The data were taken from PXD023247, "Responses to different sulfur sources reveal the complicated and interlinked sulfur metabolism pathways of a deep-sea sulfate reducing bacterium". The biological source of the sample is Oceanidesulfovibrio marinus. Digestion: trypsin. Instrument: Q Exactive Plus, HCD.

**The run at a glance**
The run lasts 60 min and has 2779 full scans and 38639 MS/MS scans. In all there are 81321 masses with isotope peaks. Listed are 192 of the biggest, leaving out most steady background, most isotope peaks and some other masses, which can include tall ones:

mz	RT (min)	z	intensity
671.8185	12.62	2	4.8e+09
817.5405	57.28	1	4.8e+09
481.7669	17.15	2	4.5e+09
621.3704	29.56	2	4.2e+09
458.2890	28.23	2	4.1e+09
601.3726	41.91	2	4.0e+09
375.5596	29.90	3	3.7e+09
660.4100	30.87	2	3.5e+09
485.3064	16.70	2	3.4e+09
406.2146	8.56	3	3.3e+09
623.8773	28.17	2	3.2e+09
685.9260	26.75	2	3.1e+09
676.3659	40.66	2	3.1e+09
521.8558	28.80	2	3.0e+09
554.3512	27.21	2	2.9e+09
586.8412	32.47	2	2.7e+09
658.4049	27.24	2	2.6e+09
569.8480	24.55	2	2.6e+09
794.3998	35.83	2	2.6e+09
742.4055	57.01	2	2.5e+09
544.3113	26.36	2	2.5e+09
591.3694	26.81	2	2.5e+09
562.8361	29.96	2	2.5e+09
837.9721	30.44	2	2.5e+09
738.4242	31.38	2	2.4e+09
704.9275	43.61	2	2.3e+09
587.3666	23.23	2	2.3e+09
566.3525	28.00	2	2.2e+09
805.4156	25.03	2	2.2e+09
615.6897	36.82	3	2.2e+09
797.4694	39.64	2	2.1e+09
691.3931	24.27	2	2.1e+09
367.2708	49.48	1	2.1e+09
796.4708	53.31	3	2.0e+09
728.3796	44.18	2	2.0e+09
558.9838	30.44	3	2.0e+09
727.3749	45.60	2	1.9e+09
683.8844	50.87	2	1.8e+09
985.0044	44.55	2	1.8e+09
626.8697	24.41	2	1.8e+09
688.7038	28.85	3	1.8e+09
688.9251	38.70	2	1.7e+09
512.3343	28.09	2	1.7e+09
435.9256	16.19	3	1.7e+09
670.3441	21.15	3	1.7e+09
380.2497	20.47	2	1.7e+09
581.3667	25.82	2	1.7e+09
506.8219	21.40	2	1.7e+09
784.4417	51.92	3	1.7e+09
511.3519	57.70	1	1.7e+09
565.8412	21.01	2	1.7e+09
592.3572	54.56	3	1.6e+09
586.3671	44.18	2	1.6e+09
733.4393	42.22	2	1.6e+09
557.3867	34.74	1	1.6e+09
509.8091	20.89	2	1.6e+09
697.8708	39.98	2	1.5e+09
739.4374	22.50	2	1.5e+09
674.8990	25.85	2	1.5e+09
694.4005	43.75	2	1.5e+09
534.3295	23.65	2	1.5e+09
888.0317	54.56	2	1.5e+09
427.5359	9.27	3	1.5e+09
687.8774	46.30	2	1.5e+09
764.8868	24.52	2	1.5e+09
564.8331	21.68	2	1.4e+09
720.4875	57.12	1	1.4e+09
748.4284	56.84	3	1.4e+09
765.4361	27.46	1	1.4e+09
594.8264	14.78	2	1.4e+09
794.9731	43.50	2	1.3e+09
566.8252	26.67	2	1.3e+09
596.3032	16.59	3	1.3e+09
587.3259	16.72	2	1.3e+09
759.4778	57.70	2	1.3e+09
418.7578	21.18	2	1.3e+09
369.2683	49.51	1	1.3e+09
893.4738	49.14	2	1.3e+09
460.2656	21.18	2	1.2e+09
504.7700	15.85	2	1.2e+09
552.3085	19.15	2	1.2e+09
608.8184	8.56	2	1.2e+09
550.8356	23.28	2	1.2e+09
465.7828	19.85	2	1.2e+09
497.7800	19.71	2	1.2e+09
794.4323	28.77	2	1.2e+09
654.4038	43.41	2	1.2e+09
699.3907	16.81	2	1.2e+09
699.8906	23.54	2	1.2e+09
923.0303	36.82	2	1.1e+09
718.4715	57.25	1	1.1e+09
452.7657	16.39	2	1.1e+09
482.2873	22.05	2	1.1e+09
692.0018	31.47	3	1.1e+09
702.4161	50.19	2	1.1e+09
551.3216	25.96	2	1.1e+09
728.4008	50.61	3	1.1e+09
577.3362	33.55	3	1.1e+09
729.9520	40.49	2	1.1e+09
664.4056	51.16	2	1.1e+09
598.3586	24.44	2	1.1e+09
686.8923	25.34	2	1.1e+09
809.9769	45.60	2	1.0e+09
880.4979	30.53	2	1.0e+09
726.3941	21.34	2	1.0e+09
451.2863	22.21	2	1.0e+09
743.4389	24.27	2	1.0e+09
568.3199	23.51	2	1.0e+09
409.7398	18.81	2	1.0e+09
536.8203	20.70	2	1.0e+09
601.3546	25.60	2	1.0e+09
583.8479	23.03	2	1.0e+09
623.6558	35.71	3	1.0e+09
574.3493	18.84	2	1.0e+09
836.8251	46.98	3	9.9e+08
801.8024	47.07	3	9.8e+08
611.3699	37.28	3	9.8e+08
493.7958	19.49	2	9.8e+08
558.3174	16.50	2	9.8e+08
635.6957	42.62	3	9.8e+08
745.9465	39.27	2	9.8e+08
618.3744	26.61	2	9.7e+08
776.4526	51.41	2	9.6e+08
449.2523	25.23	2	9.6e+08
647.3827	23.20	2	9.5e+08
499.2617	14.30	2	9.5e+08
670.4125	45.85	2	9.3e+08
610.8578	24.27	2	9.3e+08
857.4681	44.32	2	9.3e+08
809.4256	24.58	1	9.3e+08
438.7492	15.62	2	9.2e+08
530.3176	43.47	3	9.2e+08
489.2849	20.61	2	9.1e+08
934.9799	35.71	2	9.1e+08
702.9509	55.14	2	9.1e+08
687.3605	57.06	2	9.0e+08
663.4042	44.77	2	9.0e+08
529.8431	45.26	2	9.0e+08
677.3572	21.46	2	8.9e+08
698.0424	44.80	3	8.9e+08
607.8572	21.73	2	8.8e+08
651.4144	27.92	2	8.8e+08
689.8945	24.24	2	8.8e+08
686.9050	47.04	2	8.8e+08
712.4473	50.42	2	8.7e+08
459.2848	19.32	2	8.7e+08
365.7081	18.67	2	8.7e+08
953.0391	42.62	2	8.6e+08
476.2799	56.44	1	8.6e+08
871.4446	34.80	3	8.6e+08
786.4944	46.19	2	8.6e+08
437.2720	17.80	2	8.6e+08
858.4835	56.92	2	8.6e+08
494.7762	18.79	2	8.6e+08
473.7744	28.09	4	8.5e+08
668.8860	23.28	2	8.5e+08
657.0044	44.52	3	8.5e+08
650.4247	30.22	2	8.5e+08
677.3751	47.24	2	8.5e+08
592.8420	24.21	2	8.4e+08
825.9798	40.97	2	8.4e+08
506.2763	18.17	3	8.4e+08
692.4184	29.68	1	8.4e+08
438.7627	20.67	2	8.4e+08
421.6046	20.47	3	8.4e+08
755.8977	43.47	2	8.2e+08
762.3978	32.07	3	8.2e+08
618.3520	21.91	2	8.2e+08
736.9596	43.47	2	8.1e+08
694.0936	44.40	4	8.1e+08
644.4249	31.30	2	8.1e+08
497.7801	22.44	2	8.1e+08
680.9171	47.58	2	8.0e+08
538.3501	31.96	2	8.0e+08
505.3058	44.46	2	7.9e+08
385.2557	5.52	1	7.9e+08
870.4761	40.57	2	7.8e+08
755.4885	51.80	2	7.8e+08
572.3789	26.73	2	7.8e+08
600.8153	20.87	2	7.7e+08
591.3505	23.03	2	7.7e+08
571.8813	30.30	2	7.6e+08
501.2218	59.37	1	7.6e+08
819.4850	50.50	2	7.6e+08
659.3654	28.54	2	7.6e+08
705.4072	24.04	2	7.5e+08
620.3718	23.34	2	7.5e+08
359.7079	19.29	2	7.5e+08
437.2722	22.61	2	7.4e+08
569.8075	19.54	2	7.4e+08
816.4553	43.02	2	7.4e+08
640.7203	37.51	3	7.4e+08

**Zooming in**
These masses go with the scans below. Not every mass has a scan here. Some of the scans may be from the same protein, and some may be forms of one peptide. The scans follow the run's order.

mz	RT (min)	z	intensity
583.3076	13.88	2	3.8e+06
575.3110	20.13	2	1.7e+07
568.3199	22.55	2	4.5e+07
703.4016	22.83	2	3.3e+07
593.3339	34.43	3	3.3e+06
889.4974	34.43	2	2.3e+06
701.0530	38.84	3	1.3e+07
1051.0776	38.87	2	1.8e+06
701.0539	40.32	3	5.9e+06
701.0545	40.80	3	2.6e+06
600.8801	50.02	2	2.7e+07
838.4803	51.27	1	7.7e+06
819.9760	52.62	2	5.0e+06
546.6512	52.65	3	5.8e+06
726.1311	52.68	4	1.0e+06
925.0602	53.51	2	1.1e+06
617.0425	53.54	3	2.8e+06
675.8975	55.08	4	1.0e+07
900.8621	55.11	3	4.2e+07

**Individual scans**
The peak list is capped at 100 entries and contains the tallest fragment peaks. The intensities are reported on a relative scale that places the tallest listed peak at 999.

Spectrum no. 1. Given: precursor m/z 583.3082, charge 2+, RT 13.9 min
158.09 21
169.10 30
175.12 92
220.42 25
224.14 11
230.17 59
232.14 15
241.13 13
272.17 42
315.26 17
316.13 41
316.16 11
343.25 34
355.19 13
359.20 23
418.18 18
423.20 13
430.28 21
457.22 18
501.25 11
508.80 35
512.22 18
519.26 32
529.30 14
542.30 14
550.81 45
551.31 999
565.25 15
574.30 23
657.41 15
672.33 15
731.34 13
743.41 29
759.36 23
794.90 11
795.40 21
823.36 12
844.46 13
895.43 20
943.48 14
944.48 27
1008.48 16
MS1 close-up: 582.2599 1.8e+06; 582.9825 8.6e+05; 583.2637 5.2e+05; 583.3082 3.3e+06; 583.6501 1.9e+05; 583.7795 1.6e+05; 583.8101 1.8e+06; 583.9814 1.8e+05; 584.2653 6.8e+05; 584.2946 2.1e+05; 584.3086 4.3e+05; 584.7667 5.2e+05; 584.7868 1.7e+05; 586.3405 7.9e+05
Matched peaks: 175.12 = y1 +R, 423.20 = y3 +TM[Oxidation], 823.36 = y7, 343.25 = b1 +[TMT6plex]-L, 430.28 = b2 +S, 743.41 = b5 +PSE, 844.46 = b6 +T, 158.09 = y1-NH3, 359.20 = y3-CH4SO, 672.33 = y6-CH4SO, 759.36 = y7-CH4SO, 315.26 = a1, 551.31 = prec-CH4SO(2+), 574.30 = prec-H2O(2+), 230.17 = whole tag
Likeliest peptide: [TMT6plex]-LSPSETM[Oxidation]R
Certainty: 0.90
Other possibilities: nothing close
Protein: Sensory/regulatory protein RpfC (DQK91_09240, A0A6P1ZGW1)

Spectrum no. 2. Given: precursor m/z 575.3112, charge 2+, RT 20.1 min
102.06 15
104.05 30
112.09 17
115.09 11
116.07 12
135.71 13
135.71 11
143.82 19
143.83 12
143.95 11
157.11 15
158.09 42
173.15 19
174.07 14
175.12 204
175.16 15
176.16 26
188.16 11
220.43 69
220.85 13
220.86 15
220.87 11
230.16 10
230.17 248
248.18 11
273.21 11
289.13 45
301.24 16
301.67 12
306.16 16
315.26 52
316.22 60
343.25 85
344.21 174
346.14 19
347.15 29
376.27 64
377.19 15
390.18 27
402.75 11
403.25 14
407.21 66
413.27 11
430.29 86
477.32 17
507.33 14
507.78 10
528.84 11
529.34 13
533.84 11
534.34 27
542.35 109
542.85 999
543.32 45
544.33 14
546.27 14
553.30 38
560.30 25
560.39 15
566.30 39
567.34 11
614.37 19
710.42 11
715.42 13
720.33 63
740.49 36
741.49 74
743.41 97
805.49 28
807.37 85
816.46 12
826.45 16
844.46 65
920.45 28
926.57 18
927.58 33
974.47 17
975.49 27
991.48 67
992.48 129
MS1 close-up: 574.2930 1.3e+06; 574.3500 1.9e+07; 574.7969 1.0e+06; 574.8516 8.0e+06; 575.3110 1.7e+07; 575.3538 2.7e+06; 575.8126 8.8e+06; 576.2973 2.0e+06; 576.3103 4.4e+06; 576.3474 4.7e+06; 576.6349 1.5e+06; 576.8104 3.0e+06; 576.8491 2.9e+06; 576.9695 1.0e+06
Relative to scan 1, the neutral mass is about 15.99 Da lighter. The peaks in common include scan 1's b1, b2, b5, b6 and y1. Shifted by that mass: scan 1's y3 to 407.21, y7 to 807.37.
Matched peaks: 175.12 = y1 +R, 306.16 = y2 +M, 407.21 = y3 +T, 720.33 = y6 +PSE, 807.37 = y7 +S, 343.25 = b1 +[TMT6plex]-L, 430.29 = b2 +S, 614.37 = b4 +PS, 743.41 = b5 +E, 844.46 = b6 +T, 975.49 = b7 +M, 157.11 = y1-H2O, 158.09 = y1-NH3, 289.13 = y2-NH3, 390.18 = y3-NH3, 826.45 = b6-H2O, 315.26 = a1, 715.42 = a5, 816.46 = a6, 566.30 = prec-H2O(2+), 102.06 = imm(E), 104.05 = imm(M), 112.09 = imm(R-NH3), 230.17 = whole tag
Likeliest peptide: [TMT6plex]-LSPSETMR
Certainty: 0.99
Other possibilities: nothing close
Protein: Sensory/regulatory protein RpfC (DQK91_09240, A0A6P1ZGW1)

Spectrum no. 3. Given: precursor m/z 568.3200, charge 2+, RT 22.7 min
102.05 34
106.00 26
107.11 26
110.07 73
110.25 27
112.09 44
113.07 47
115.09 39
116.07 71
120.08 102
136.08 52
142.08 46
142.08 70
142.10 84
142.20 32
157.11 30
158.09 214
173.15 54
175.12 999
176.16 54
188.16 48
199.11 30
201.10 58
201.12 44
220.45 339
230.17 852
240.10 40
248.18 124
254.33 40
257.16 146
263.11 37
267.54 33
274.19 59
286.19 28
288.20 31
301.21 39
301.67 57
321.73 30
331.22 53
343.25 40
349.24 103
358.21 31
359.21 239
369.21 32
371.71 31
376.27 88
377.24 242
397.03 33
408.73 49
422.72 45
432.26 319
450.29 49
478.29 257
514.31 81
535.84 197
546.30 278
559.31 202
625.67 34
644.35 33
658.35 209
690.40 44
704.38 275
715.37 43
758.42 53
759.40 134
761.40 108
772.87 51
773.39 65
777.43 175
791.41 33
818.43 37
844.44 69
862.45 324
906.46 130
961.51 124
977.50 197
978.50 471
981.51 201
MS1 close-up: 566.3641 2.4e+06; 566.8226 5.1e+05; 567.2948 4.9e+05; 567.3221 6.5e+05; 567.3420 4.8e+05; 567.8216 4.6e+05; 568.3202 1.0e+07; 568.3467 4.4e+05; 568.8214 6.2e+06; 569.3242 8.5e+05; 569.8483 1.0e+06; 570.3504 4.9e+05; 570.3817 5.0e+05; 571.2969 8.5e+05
Matched peaks: 175.12 = y1 +R, 274.19 = y2 +V, 432.26 = y4 +GT, 658.35 = y6 +PE, 759.40 = y7 +T, 377.24 = b1 +[TMT6plex]-F, 478.29 = b2 +T, 704.38 = b4 +PE, 761.40 = b5 +G, 862.45 = b6 +T, 961.51 = b7 +V, 157.11 = y1-H2O, 158.09 = y1-NH3, 257.16 = y2-NH3, 358.21 = y3-NH3, 844.44 = b6-H2O, 349.24 = a1, 450.29 = a2, 559.31 = prec-H2O(2+), 199.11 = internal TP, 201.12 = internal TV, 102.05 = imm(E), 112.09 = imm(R-NH3), 120.08 = imm(F), 230.17 = whole tag
Likeliest peptide: [TMT6plex]-FTPEGTVR
Certainty: 0.95
Other possibilities: nothing close
Protein: Sensory/regulatory protein RpfC (DQK91_09240, A0A6P1ZGW1)

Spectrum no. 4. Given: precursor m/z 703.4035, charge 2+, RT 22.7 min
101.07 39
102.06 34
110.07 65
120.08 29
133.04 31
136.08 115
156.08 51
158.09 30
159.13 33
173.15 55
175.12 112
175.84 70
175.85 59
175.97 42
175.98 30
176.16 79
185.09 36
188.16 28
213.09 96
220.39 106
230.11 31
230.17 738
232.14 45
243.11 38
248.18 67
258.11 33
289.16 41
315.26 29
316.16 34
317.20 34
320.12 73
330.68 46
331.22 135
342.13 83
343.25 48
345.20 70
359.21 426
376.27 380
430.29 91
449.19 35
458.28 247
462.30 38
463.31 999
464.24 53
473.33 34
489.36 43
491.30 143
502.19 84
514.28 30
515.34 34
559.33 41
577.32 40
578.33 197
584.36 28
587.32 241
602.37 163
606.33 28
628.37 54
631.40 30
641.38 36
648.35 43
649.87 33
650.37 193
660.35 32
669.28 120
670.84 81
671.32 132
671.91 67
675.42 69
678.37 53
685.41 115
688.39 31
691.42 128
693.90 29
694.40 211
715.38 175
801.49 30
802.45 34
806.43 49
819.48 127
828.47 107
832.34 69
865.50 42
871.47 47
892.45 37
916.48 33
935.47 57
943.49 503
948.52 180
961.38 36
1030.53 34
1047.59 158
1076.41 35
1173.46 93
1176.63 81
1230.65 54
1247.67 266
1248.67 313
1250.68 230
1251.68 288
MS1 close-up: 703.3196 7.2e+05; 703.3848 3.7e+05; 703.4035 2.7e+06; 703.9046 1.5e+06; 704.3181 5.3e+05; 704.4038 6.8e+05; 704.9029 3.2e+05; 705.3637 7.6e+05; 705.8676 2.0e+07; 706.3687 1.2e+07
Matched peaks: 376.27 = y1 +K[TMT6plex], 463.31 = y2 +S, 578.33 = y3 +N[Deamidated], 691.42 = y4 +L, 819.48 = y5 +Q, 948.52 = y6 +E, 1047.59 = y7 +V, 359.21 = b1 +[TMT6plex]-E, 458.28 = b2 +V, 587.32 = b3 +E, 715.38 = b4 +Q, 828.47 = b5 +L, 943.49 = b6 +N[Deamidated], 1030.53 = b7 +S, 802.45 = y5-NH3, 331.22 = a1, 430.29 = a2, 559.33 = a3, 694.40 = prec-H2O(2+), 230.11 = internal EQ-CO, 258.11 = internal EQ, 101.07 = imm(Q), 102.06 = imm(E), 230.17 = whole tag
Likeliest peptide: [TMT6plex]-EVEQLN[Deamidated]SK[TMT6plex]
Certainty: 0.99
Other possibilities: nothing close
Protein: Uncharacterized protein (E8L03_09630, A0ABX6NEY7)

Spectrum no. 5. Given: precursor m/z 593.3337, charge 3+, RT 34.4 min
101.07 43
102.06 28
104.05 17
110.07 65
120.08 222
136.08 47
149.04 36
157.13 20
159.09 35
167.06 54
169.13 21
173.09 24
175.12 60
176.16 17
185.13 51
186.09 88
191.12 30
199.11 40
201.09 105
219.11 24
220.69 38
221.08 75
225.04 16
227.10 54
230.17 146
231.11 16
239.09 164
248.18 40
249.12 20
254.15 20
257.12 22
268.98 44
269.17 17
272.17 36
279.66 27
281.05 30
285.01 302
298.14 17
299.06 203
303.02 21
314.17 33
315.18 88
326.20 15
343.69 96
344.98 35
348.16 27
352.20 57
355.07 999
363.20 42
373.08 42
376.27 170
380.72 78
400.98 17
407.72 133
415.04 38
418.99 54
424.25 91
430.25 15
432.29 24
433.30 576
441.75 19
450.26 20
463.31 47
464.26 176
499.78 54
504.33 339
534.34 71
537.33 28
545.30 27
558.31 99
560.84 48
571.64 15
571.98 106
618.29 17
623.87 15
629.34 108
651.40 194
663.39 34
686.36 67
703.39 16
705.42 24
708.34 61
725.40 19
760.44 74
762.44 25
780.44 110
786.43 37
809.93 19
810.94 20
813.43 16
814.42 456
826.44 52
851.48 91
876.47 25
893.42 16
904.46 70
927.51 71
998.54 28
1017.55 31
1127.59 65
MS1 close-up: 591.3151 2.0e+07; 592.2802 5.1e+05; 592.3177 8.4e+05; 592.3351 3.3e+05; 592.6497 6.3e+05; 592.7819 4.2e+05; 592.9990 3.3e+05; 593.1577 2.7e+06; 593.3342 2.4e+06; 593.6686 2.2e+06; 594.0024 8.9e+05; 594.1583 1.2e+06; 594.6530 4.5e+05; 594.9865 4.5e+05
Matched peaks: 376.27 = y1 +K[TMT6plex], 433.30 = y2 +G, 504.33 = y3 +A, 651.40 = y4 +F, 326.20 = y4(2+), 780.44 = y5 +E, 851.48 = y6 +A, 430.25 = b2 +[TMT6plex]-AE, 558.31 = b3 +Q, 629.34 = b4 +A, 686.36 = b5 +G, 814.42 = b6 +Q, 927.51 = b7 +I, 998.54 = b8 +A, 1127.59 = b9 +E, 762.44 = y5-H2O, 786.43 = a6, 257.12 = internal QAG, 314.17 = internal IAE, 348.16 = internal AEF, 101.07 = imm(Q), 102.06 = imm(E), 120.08 = imm(F), 230.17 = whole tag
Likeliest peptide: [TMT6plex]-AEQAGQIAEFAGK[TMT6plex]
Certainty: 0.99
Other possibilities: nothing close
Protein: Uncharacterized protein (E8L03_09630, A0ABX6NEY7)

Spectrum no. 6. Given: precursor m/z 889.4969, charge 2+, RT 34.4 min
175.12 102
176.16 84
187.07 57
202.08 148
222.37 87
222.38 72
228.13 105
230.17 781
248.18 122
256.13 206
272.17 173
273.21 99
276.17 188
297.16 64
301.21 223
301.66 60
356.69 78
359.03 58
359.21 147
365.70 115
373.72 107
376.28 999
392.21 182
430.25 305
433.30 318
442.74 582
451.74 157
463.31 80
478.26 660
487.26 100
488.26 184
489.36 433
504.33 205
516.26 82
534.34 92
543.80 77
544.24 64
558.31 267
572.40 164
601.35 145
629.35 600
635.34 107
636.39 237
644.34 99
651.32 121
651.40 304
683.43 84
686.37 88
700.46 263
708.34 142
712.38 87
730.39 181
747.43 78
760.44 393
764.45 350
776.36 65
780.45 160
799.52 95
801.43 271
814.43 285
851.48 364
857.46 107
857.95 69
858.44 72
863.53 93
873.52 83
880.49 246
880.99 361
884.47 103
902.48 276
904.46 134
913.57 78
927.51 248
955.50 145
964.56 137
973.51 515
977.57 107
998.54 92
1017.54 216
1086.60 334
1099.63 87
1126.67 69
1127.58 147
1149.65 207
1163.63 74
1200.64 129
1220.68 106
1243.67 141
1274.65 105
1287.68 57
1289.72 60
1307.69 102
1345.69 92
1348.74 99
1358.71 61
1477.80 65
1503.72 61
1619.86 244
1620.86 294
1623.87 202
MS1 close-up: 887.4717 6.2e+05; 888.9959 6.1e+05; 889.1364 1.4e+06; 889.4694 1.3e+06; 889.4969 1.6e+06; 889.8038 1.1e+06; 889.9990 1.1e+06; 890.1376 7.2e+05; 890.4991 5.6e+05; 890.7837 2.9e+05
Same neutral mass as scan 5, at another charge and at about the same time. The peaks in common include that scan's b7, b8, y1, y2, y3, y4, y5 and y6.
Matched peaks: 376.28 = y1 +K[TMT6plex], 433.30 = y2 +G, 504.33 = y3 +A, 651.40 = y4 +F, 780.45 = y5 +E, 851.48 = y6 +A, 964.56 = y7 +I, 1149.65 = y9 +GQ, 1220.68 = y10 +A, 1348.74 = y11 +Q, 301.21 = b1 +[TMT6plex]-A, 430.25 = b2 +E, 558.31 = b3 +Q, 629.35 = b4 +A, 686.37 = b5 +G, 814.43 = b6 +Q, 927.51 = b7 +I, 998.54 = b8 +A, 1274.65 = b10 +EF, 1345.69 = b11 +A, 730.39 = y12-H2O(2+), 273.21 = a1, 601.35 = a4, 880.49 = prec-H2O(2+), 880.99 = prec-NH3(2+), 230.17 = whole tag
Likeliest peptide: [TMT6plex]-AEQAGQIAEFAGK[TMT6plex]
Certainty: 0.99
Other possibilities: nothing close
Protein: Uncharacterized protein (E8L03_09630, A0ABX6NEY7)
Probably co-isolated: [TMT6plex]-DNGITATAINSAGSGENVQM[Oxidation]LK[TMT6plex] (3+), giving 489.36 = y2, 516.26 = b3, 636.39 = y3, 764.45 = y4, 801.43 = b6, 863.53 = y5, 902.48 = b7, 973.51 = b8, 977.57 = y6, 1086.60 = b9, 1163.63 = y8, 1200.64 = b10, 1287.68 = b11, 1307.69 = y10, 1358.71 = b12

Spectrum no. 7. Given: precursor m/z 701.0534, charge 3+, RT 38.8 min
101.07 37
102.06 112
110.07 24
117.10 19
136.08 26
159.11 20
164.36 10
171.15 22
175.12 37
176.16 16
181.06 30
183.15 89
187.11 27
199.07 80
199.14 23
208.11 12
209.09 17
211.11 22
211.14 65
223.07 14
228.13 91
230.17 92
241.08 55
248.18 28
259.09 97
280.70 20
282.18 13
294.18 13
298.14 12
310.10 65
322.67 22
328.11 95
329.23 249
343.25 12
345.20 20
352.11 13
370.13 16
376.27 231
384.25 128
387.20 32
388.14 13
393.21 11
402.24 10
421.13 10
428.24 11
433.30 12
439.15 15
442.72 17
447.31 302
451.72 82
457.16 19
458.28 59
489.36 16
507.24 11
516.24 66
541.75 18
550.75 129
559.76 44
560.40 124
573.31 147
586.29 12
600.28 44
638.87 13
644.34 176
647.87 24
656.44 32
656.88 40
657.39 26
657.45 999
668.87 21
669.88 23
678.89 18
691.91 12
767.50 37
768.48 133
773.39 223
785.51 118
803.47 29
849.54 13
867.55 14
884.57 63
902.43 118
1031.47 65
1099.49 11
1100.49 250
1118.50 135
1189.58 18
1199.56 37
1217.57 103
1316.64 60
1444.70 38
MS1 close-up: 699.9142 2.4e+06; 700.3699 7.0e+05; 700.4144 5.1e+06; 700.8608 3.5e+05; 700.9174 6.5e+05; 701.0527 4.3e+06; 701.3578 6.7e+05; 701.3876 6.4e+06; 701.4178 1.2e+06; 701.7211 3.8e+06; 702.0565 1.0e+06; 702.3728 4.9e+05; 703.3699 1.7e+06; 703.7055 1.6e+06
Matched peaks: 376.27 = y1 +K[TMT6plex], 447.31 = y2 +A, 560.40 = y3 +L, 280.70 = y3(2+), 657.45 = y4 +P, 329.23 = y4(2+), 785.51 = y5 +Q, 884.57 = y6 +V, 345.20 = b1 +[TMT6plex]-D, 458.28 = b2 +L, 573.31 = b3 +N[Deamidated], 644.34 = b4 +A, 773.39 = b5 +E, 902.43 = b6 +E, 1031.47 = b7 +E, 1118.50 = b8 +S, 1217.57 = b9 +V, 1316.64 = b10 +V, 1444.70 = b11 +Q, 768.48 = y5-NH3, 867.55 = y6-NH3, 1100.49 = b8-H2O, 1199.56 = b9-H2O, 1189.58 = a9, 159.11 = internal SV-CO, 171.15 = internal VV-CO, 183.15 = internal PL-CO, 187.11 = internal SV, 199.14 = internal VV, 211.14 = internal PL, 228.13 = internal VQ, 241.08 = internal EE-H2O, 259.09 = internal EE, 282.18 = internal PLA, 370.13 = internal EEE-H2O, 388.14 = internal EEE, 101.07 = imm(Q), 102.06 = imm(E), 230.17 = whole tag
Likeliest peptide: [TMT6plex]-DLN[Deamidated]AEEESVVQPLAK[TMT6plex]
Certainty: 0.99
Other possibilities: nothing close
Protein: Uncharacterized protein (E8L03_09630, A0ABX6NEY7)

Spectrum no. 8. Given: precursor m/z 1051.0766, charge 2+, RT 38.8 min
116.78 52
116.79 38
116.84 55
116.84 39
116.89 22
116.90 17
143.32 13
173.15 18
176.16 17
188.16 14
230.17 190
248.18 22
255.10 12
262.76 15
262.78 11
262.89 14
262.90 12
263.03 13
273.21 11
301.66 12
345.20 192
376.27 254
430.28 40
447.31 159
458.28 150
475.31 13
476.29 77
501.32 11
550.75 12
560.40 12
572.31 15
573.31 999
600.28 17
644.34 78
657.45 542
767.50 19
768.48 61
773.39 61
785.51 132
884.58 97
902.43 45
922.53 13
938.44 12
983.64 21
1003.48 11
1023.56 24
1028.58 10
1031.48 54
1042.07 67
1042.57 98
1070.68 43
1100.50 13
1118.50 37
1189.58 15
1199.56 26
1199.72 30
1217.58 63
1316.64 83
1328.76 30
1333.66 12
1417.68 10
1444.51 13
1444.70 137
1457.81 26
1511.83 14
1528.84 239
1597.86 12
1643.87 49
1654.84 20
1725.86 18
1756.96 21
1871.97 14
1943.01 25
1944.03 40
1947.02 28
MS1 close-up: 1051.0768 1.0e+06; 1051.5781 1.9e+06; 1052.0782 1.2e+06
Same neutral mass as scan 7, at another charge and at about the same time. Recurring here: that scan's b10, b11, y1, y2, y3, y4, y5 and y6.
Matched peaks: 376.27 = y1 +K[TMT6plex], 447.31 = y2 +A, 560.40 = y3 +L, 657.45 = y4 +P, 785.51 = y5 +Q, 884.58 = y6 +V, 983.64 = y7 +V, 1070.68 = y8 +S, 1199.72 = y9 +E, 1328.76 = y10 +E, 1457.81 = y11 +E, 1528.84 = y12 +A, 1643.87 = y13 +N[Deamidated], 1756.96 = y14 +L, 345.20 = b1 +[TMT6plex]-D, 458.28 = b2 +L, 573.31 = b3 +N[Deamidated], 644.34 = b4 +A, 773.39 = b5 +E, 902.43 = b6 +E, 1031.48 = b7 +E, 1118.50 = b8 +S, 1217.58 = b9 +V, 1316.64 = b10 +V, 1444.70 = b11 +Q, 1654.84 = b13 +PL, 1725.86 = b14 +A, 768.48 = y5-NH3, 1511.83 = y12-NH3, 1100.50 = b8-H2O, 1199.56 = b9-H2O, 430.28 = a2, 1003.48 = a7, 1189.58 = a9, 1042.07 = prec-H2O(2+), 1042.57 = prec-NH3(2+), 230.17 = whole tag
Likeliest peptide: [TMT6plex]-DLN[Deamidated]AEEESVVQPLAK[TMT6plex]
Certainty: 0.99
Other possibilities: nothing close
Protein: Uncharacterized protein (E8L03_09630, A0ABX6NEY7)

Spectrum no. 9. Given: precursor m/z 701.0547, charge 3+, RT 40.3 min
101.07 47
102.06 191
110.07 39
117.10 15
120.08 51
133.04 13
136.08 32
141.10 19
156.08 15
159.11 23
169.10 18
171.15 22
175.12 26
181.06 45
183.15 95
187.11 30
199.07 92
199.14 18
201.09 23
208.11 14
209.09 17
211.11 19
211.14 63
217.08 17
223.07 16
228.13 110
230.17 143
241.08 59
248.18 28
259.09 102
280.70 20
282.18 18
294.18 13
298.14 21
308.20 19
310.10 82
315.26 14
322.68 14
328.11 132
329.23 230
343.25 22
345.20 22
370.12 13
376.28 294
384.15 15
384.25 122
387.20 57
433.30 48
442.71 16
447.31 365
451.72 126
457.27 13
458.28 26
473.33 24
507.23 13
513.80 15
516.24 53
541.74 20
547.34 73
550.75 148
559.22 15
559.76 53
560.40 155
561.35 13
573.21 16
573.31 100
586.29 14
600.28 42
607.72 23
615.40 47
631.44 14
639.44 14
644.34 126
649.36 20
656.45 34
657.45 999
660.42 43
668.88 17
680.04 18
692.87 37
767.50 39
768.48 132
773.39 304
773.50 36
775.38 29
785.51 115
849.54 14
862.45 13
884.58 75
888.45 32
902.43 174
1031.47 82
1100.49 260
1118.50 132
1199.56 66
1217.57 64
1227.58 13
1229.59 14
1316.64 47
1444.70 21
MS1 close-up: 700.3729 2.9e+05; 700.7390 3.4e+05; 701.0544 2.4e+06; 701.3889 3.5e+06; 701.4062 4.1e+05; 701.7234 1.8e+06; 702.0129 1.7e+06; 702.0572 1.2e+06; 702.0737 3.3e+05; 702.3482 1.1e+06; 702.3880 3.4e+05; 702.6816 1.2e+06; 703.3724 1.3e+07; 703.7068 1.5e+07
The same neutral mass as scan 8, in a different charge state. Recurring here: scan 8's b10, b11, y1, y2, y3, y4, y5 and y6.
Matched peaks: 376.28 = y1 +K[TMT6plex], 447.31 = y2 +A, 560.40 = y3 +L, 280.70 = y3(2+), 657.45 = y4 +P, 329.23 = y4(2+), 785.51 = y5 +Q, 884.58 = y6 +V, 345.20 = b1 +[TMT6plex]-D, 458.28 = b2 +L, 573.31 = b3 +N[Deamidated], 644.34 = b4 +A, 773.39 = b5 +E, 902.43 = b6 +E, 1031.47 = b7 +E, 1118.50 = b8 +S, 1217.57 = b9 +V, 1316.64 = b10 +V, 1444.70 = b11 +Q, 639.44 = y4-H2O, 768.48 = y5-NH3, 1100.49 = b8-H2O, 1199.56 = b9-H2O, 159.11 = internal SV-CO, 169.10 = internal SV-H2O, 171.15 = internal VV-CO, 183.15 = internal PL-CO, 187.11 = internal SV, 199.07 = internal ES-H2O, 199.14 = internal VV, 201.09 = internal AE, 211.14 = internal PL, 217.08 = internal ES, 228.13 = internal VQ, 241.08 = internal EE-H2O, 259.09 = internal EE, 282.18 = internal PLA, 101.07 = imm(Q), 102.06 = imm(E), 230.17 = whole tag
Likeliest peptide: [TMT6plex]-DLN[Deamidated]AEEESVVQPLAK[TMT6plex]
Certainty: 0.99
Other possibilities: nothing close
Protein: Uncharacterized protein (E8L03_09630, A0ABX6NEY7)

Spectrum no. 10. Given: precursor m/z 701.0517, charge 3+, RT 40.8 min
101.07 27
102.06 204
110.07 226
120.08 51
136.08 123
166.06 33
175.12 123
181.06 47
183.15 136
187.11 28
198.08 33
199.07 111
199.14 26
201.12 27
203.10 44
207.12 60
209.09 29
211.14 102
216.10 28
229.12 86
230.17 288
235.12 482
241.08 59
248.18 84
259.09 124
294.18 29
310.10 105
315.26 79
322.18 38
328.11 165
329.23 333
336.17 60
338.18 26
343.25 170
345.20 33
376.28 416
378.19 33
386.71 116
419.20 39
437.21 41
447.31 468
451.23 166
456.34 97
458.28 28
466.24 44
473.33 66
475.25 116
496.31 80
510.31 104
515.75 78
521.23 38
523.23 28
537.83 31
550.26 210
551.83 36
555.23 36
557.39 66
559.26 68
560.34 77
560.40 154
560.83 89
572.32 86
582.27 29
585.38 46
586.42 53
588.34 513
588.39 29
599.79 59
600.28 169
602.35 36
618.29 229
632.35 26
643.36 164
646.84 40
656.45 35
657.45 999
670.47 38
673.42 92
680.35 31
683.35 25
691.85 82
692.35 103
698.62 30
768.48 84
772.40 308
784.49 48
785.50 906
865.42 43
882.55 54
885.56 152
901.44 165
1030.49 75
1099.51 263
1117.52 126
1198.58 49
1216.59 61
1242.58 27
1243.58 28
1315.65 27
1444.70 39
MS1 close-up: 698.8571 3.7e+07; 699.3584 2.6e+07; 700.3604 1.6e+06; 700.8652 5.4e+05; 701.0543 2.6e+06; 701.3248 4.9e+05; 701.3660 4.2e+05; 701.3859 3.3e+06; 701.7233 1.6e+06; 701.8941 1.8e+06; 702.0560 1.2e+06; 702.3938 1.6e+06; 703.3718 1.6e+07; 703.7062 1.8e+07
Same precursor as scan 7, but 2 min later. A modification may sit on another residue here, which would move the fragments between the two sites. The peaks in common include that scan's b1, b2, b11, y1, y2, y3, y4 and y4(2+).
Matched peaks: 376.28 = y1 +K[TMT6plex], 447.31 = y2 +A, 560.40 = y3 +L, 657.45 = y4 +P, 329.23 = y4(2+), 885.56 = y6 +VQ[Deamidated], 345.20 = b1 +[TMT6plex]-D, 458.28 = b2 +L, 572.32 = b3 +N, 643.36 = b4 +A, 772.40 = b5 +E, 901.44 = b6 +E, 1030.49 = b7 +E, 1117.52 = b8 +S, 1216.59 = b9 +V, 1315.65 = b10 +V, 1444.70 = b11 +Q[Deamidated], 1099.51 = b8-H2O, 1198.58 = b9-H2O, 102.06 = imm(E), 230.17 = whole tag
Likeliest peptide: [TMT6plex]-DLNAEEESVVQ[Deamidated]PLAK[TMT6plex]
Certainty: 0.90
Other possibilities: nothing close
Protein: Uncharacterized protein (E8L03_09630, A0ABX6NEY7)

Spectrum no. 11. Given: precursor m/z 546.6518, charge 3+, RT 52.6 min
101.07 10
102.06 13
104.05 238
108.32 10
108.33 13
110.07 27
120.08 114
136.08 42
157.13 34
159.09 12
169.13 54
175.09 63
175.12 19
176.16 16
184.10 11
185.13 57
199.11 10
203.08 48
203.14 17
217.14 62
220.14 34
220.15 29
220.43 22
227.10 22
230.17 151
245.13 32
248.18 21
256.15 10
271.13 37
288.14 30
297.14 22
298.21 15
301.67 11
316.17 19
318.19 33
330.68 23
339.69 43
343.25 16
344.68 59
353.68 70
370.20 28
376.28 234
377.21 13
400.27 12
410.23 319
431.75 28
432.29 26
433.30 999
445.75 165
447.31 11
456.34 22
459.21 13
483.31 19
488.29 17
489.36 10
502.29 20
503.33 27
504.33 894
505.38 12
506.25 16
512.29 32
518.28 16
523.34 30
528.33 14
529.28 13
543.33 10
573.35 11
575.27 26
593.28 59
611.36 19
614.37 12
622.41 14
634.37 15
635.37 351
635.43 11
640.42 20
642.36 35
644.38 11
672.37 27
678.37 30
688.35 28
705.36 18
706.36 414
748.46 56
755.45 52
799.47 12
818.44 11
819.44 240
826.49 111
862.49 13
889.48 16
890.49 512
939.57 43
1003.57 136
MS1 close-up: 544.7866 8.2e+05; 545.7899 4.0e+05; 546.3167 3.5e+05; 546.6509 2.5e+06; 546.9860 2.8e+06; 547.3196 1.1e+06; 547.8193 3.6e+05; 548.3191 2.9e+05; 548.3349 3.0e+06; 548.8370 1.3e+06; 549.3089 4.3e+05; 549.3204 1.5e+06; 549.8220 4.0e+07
Matched peaks: 376.28 = y1 +K[TMT6plex], 433.30 = y2 +G, 504.33 = y3 +A, 635.37 = y4 +M, 318.19 = y4(2+), 748.46 = y5 +L, 377.21 = b1 +[TMT6plex]-M[Oxidation], 506.25 = b2 +E, 593.28 = b3 +S, 706.36 = b4 +I, 819.44 = b5 +L, 890.49 = b6 +A, 1003.57 = b7 +L, 529.28 = b3-CH4SO, 575.27 = b3-H2O, 642.36 = b4-CH4SO, 688.35 = b4-H2O, 755.45 = b5-CH4SO, 826.49 = b6-CH4SO, 939.57 = b7-CH4SO, 678.37 = a4, 862.49 = a6, 157.13 = internal LA-CO, 175.09 = internal MA-CO, 185.13 = internal LA, 203.08 = internal MA, 217.14 = internal LM-CO, 245.13 = internal LM, 298.21 = internal ILA, 316.17 = internal ALM, 102.06 = imm(E), 104.05 = imm(M), 230.17 = whole tag
Likeliest peptide: [TMT6plex]-M[Oxidation]ESILALMAGK[TMT6plex]
Certainty: 0.99
Other possibilities: nothing close
Protein: Uncharacterized protein (E8L03_09630, A0ABX6NEY7)

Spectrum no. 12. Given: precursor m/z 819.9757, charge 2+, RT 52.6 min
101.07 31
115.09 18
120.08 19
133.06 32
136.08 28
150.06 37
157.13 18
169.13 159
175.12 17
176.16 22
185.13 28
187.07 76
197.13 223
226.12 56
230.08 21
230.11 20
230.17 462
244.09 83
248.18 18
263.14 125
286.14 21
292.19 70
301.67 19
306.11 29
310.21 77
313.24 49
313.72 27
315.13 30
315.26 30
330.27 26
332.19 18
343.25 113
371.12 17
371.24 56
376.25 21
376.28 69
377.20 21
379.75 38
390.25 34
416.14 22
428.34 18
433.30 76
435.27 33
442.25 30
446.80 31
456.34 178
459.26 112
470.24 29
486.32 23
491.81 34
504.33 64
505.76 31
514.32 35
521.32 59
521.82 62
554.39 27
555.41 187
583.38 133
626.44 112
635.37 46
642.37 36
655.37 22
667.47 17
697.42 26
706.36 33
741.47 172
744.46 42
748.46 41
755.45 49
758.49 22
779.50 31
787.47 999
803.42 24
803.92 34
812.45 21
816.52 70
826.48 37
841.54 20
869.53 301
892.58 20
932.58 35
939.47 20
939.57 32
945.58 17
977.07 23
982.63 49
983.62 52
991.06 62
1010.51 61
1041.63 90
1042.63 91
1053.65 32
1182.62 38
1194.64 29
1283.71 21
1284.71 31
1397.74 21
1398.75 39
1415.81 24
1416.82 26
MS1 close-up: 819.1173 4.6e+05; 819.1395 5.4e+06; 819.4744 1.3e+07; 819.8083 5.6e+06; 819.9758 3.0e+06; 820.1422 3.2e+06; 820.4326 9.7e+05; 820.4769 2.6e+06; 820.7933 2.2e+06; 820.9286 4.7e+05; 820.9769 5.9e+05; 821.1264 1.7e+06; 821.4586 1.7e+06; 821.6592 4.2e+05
Matched peaks: 376.28 = y1 +K[TMT6plex], 433.30 = y2 +G, 504.33 = y3 +A, 635.37 = y4 +M, 748.46 = y5 +L, 932.58 = y7 +LA, 377.20 = b1 +[TMT6plex]-M[Oxidation], 706.36 = b4 +ESI, 486.32 = y3-H2O, 442.25 = b2-CH4SO, 642.37 = b4-CH4SO, 755.45 = b5-CH4SO, 826.48 = b6-CH4SO, 939.57 = b7-CH4SO, 787.47 = prec-CH4SO(2+), 230.17 = whole tag
Likeliest peptide: [TMT6plex]-M[Oxidation]ESILALMAGK[TMT6plex] selected as M+1
Certainty: 0.85
Other possibilities: nothing close
Protein: Uncharacterized protein (E8L03_09630, A0ABX6NEY7)

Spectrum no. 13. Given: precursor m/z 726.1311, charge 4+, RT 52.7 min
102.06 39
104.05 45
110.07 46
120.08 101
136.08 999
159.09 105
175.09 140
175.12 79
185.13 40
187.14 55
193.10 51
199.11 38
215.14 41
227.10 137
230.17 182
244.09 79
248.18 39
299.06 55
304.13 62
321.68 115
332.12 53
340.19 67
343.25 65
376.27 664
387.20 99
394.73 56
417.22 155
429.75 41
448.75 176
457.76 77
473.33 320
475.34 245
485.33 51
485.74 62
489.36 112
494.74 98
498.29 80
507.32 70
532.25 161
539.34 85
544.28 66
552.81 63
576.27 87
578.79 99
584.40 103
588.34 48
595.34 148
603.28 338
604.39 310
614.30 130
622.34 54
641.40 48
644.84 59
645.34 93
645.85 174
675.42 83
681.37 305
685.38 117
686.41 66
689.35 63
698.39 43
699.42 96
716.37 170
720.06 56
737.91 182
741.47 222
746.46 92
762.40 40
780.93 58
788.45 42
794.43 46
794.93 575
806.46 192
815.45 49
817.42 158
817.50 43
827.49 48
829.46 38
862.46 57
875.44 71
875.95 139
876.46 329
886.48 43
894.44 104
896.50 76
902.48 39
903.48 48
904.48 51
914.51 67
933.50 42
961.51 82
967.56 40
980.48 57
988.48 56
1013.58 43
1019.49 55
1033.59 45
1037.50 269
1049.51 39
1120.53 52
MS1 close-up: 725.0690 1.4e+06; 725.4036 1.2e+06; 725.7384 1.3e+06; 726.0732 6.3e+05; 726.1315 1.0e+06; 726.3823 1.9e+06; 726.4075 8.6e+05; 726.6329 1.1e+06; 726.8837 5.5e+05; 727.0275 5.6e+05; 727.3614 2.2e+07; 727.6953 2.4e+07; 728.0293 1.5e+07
Matched peaks: 175.12 = y1 +R, 417.22 = y3 +QN, 532.25 = y4 +D, 603.28 = y5 +A, 716.37 = y6 +L, 817.42 = y7 +T, 980.48 = y8 +Y, 1037.50 = y9 +G, 343.25 = b1 +[TMT6plex]-I, 741.47 = b5, 967.56 = b7 +PE, 552.81 = b8(2+) +H, 645.85 = b10(2+) +AD, 681.37 = b11(2+) +A, 737.91 = b12(2+) +L, 794.93 = b13(2+) +N, 876.46 = b14(2+) +Y, 961.51 = b16(2+) +IG, 1019.49 = y9-H2O, 102.06 = imm(E), 110.07 = imm(H), 136.08 = imm(Y), 230.17 = whole tag
Likeliest peptide: [TMT6plex]-IIAVDPEHADALNYIGYTLADQNR
Certainty: 0.99
Other possibilities: nothing close
Protein: Tetratricopeptide repeat protein (E8L03_04855, A0ABX6NCG9)

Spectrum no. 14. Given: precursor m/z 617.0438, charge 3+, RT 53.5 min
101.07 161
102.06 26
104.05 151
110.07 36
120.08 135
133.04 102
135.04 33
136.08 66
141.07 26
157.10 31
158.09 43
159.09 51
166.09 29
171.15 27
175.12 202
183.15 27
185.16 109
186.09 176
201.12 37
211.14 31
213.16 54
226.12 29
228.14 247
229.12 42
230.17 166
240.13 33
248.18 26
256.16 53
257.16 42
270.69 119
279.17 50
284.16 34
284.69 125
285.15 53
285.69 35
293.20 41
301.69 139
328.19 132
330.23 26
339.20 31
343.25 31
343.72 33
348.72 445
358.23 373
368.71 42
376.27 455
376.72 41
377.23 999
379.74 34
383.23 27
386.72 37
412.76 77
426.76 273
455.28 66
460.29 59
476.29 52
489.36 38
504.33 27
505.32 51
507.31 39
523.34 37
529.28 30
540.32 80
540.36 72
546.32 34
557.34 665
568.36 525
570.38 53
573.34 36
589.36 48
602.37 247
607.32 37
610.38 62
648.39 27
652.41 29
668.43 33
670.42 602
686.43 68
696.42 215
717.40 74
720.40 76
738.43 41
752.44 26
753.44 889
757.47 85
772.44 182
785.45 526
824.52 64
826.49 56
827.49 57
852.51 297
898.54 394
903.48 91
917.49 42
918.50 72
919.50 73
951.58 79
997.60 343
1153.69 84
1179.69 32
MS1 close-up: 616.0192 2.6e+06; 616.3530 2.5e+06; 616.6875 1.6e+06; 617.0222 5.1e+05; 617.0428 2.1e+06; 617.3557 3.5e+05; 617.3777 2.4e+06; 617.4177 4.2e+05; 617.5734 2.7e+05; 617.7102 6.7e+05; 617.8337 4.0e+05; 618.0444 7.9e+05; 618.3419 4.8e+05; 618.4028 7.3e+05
Matched peaks: 175.12 = y1 +R, 460.29 = y4 +SVV, 557.34 = y5 +P, 279.17 = y5(2+), 670.42 = y6 +L, 785.45 = y7 +D, 898.54 = y8 +L, 997.60 = y9 +V, 1153.69 = y11 +GV, 358.23 = b2 +[TMT6plex]-GA, 455.28 = b3 +P, 568.36 = b4 +I, 696.42 = b5 +Q, 753.44 = b6 +G, 852.51 = b7 +V, 951.58 = b8 +V, 1179.69 = b10 +LD, 158.09 = y1-NH3, 257.16 = y2-NH3, 540.32 = y5-NH3, 652.41 = y6-H2O, 330.23 = a2, 668.43 = a5, 824.52 = a7, 157.10 = internal GV, 183.15 = internal PI-CO, 185.16 = internal VL-CO, 186.09 = internal QG, 201.12 = internal LD-CO, 211.14 = internal PI, 213.16 = internal VL, 229.12 = internal LD, 256.16 = internal GVV, 284.16 = internal PSV, 285.15 = internal QGV, 328.19 = internal VLD, 339.20 = internal PIQ, 383.23 = internal PSVV, 101.07 = imm(Q), 230.17 = whole tag
Likeliest peptide: [TMT6plex]-GAPIQGVVLDLPSVVR
Certainty: 0.99
Other possibilities: nothing close
Protein: PilZ domain-containing protein (E8L03_19135, A0ABX6NJW7)
Probably co-isolated: [TMT6plex]-ITELAC[Carbamidomethyl]LVDPEK[TMT6plex] (3+), giving 376.27 = y1, 505.32 = y2, 573.34 = b3, 602.37 = y3, 686.43 = b4, 717.40 = y4, 757.47 = b5, 917.49 = b6

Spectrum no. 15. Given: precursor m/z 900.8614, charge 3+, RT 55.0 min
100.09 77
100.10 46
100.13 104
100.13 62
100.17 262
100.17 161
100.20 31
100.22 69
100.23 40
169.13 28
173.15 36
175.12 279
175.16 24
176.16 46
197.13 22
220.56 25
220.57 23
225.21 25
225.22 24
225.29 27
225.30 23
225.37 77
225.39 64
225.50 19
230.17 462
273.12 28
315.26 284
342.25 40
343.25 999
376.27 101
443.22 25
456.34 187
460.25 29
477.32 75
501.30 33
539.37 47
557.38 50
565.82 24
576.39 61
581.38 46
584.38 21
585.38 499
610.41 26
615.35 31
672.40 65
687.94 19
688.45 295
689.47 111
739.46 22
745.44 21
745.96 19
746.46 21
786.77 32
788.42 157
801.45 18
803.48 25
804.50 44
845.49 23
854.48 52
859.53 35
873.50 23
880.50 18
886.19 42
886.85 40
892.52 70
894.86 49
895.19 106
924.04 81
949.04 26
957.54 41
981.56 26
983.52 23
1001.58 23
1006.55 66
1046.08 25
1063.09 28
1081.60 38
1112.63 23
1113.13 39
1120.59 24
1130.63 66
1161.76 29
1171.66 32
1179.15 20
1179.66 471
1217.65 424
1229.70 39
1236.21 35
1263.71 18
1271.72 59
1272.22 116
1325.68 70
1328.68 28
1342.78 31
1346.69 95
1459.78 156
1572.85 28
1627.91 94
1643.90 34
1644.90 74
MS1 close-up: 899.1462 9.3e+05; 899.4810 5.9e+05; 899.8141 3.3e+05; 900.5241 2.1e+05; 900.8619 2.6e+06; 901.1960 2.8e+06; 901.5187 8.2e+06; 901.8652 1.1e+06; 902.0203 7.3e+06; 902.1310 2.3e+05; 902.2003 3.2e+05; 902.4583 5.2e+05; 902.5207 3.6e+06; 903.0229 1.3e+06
Matched peaks: 376.27 = y1 +K[TMT6plex], 477.32 = y2 +T, 576.39 = y3 +V, 689.47 = y4 +I, 804.50 = y5 +D, 1161.76 = y6 +K[TMT6plex], 581.38 = y6(2+), 688.45 = y8(2+) +TI, 745.96 = y9(2+) +D, 859.53 = y11(2+) +LN, 924.04 = y12(2+) +E, 981.56 = y13(2+) +D, 1046.08 = y14(2+) +E, 1081.60 = y15(2+) +A, 1179.66 = y17(2+) +PV, 786.77 = y17(3+), 343.25 = b1 +[TMT6plex]-L, 539.37 = b3 +PV, 610.41 = b4 +A, 739.46 = b5 +E, 854.48 = b6 +D, 983.52 = b7 +E, 1325.68 = b10 +LND, 949.04 = b13(2+) +TIK[TMT6plex], 1006.55 = b14(2+) +D, 1063.09 = b15(2+) +I, 1112.63 = b16(2+) +V, 315.26 = a1, 894.86 = prec-H2O(3+), 895.19 = prec-NH3(3+), 230.17 = whole tag, 746.46 = y9(2+) iso1, 1113.13 = b16(2+) iso1
Likeliest peptide: [TMT6plex]-LPVAEDELNDTIK[TMT6plex]DIVTK[TMT6plex]
Certainty: 0.99
Other possibilities: nothing close
Protein: Uncharacterized protein (E8L03_09630, A0ABX6NEY7)
Probably co-isolated: [TMT6plex]-LLEPYGVEVLGLDR (2+), giving 175.12 = y1, 456.34 = b2, 460.25 = y4, 585.38 = b3, 672.40 = y6, 801.45 = y7, 845.49 = b5, 957.54 = y9, 1001.58 = b7, 1120.59 = y10, 1130.63 = b8, 1217.65 = y11, 1229.70 = b9, 1342.78 = b10, 1346.69 = y12, 1459.78 = y13, 1627.91 = b13

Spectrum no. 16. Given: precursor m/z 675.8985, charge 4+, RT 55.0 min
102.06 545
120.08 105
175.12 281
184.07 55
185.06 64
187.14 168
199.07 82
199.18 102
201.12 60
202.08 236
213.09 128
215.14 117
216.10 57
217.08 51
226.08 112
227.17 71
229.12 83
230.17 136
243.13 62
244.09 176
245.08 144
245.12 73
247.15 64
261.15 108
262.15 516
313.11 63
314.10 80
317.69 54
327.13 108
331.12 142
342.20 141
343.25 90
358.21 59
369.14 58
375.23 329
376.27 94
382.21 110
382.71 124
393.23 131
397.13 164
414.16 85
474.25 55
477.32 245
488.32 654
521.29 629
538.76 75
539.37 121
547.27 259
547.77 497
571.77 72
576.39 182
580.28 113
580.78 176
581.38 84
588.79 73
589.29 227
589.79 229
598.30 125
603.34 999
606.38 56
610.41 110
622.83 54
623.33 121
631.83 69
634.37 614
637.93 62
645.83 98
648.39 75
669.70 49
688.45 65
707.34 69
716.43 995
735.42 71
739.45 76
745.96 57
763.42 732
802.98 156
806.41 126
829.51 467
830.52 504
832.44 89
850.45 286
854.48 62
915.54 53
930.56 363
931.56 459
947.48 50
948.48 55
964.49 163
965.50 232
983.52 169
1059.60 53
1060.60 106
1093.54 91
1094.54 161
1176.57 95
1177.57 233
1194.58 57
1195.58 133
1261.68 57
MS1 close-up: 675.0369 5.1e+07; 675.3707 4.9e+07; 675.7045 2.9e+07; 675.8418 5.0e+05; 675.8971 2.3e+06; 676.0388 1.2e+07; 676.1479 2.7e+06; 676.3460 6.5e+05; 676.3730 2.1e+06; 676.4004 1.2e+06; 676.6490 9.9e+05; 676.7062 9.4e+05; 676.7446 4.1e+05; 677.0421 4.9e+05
Same neutral mass as scan 15, at another charge and at about the same time. The peaks in common include that scan's b6, b7, y1, y2, y3, y6(2+), y8(2+) and y9(2+).
Matched peaks: 376.27 = y1 +K[TMT6plex], 477.32 = y2 +T, 576.39 = y3 +V, 581.38 = y6(2+) +K[TMT6plex]DI, 637.93 = y7(2+) +I, 688.45 = y8(2+) +T, 745.96 = y9(2+) +D, 802.98 = y10(2+) +N, 343.25 = b1 +[TMT6plex]-L, 539.37 = b3 +PV, 610.41 = b4 +A, 739.45 = b5 +E, 854.48 = b6 +D, 983.52 = b7 +E, 915.54 = y12-NH3(2+), 102.06 = imm(E), 230.17 = whole tag
Likeliest peptide: [TMT6plex]-LPVAEDELNDTIK[TMT6plex]DIVTK[TMT6plex]
Certainty: 0.90
Other possibilities: nothing close
Protein: Uncharacterized protein (E8L03_09630, A0ABX6NEY7)
Probably co-isolated: [TMT6plex]-YQLESNETLLDILSR (3+), giving 175.12 = y1, 262.15 = y2, 375.23 = y3, 488.32 = y4, 521.29 = b2, 603.34 = y5, 634.37 = b3, 716.43 = y6, 763.42 = b4, 829.51 = y7, 850.45 = b5, 930.56 = y8, 964.49 = b6, 1059.60 = y9, 1093.54 = b7, 1194.58 = b8

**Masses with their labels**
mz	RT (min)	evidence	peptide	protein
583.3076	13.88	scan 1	[TMT6plex]-LSPSETM[Oxidation]R	Sensory/regulatory protein RpfC (A0A6P1ZGW1)
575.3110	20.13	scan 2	[TMT6plex]-LSPSETMR	Sensory/regulatory protein RpfC (A0A6P1ZGW1)
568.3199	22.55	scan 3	[TMT6plex]-FTPEGTVR	Sensory/regulatory protein RpfC (A0A6P1ZGW1)
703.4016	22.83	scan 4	[TMT6plex]-EVEQLN[Deamidated]SK[TMT6plex]	Uncharacterized protein (A0ABX6NEY7)
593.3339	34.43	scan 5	[TMT6plex]-AEQAGQIAEFAGK[TMT6plex]	Uncharacterized protein (A0ABX6NEY7)
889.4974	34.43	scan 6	[TMT6plex]-AEQAGQIAEFAGK[TMT6plex]	Uncharacterized protein (A0ABX6NEY7)
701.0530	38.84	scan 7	[TMT6plex]-DLN[Deamidated]AEEESVVQPLAK[TMT6plex]	Uncharacterized protein (A0ABX6NEY7)
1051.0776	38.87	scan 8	[TMT6plex]-DLN[Deamidated]AEEESVVQPLAK[TMT6plex]	Uncharacterized protein (A0ABX6NEY7)
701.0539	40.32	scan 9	[TMT6plex]-DLN[Deamidated]AEEESVVQPLAK[TMT6plex]	Uncharacterized protein (A0ABX6NEY7)
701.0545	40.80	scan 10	[TMT6plex]-DLNAEEESVVQ[Deamidated]PLAK[TMT6plex]	Uncharacterized protein (A0ABX6NEY7)
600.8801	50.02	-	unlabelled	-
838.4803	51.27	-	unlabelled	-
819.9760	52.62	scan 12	[TMT6plex]-M[Oxidation]ESILALMAGK[TMT6plex] selected as M+1	Uncharacterized protein (A0ABX6NEY7)
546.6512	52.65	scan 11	[TMT6plex]-M[Oxidation]ESILALMAGK[TMT6plex]	Uncharacterized protein (A0ABX6NEY7)
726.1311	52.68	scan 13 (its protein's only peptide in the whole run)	[TMT6plex]-IIAVDPEHADALNYIGYTLADQNR	Tetratricopeptide repeat protein (A0ABX6NCG9) (rests on one peptide)
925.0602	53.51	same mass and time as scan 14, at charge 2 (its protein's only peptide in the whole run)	[TMT6plex]-GAPIQGVVLDLPSVVR	PilZ domain-containing protein (A0ABX6NJW7) (rests on one peptide)
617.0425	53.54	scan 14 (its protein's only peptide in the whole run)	[TMT6plex]-GAPIQGVVLDLPSVVR	PilZ domain-containing protein (A0ABX6NJW7) (rests on one peptide)
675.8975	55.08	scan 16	[TMT6plex]-LPVAEDELNDTIK[TMT6plex]DIVTK[TMT6plex]	Uncharacterized protein (A0ABX6NEY7)
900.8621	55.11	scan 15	[TMT6plex]-LPVAEDELNDTIK[TMT6plex]DIVTK[TMT6plex]	Uncharacterized protein (A0ABX6NEY7)

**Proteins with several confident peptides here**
- Scans 1, 2 and 3: 2 peptides of Sensory/regulatory protein RpfC (DQK91_09240, A0A6P1ZGW1). These scans cover residues 118-125 and 664-671 of its 916 residues.
- Scans 4, 5, 6, 7, 8, 9, 10, 11, 12, 15 and 16: 5 peptides of Uncharacterized protein (E8L03_09630, A0ABX6NEY7). These scans cover residues 11-21, 37-51, 145-152 and 161-191 of its 247 residues.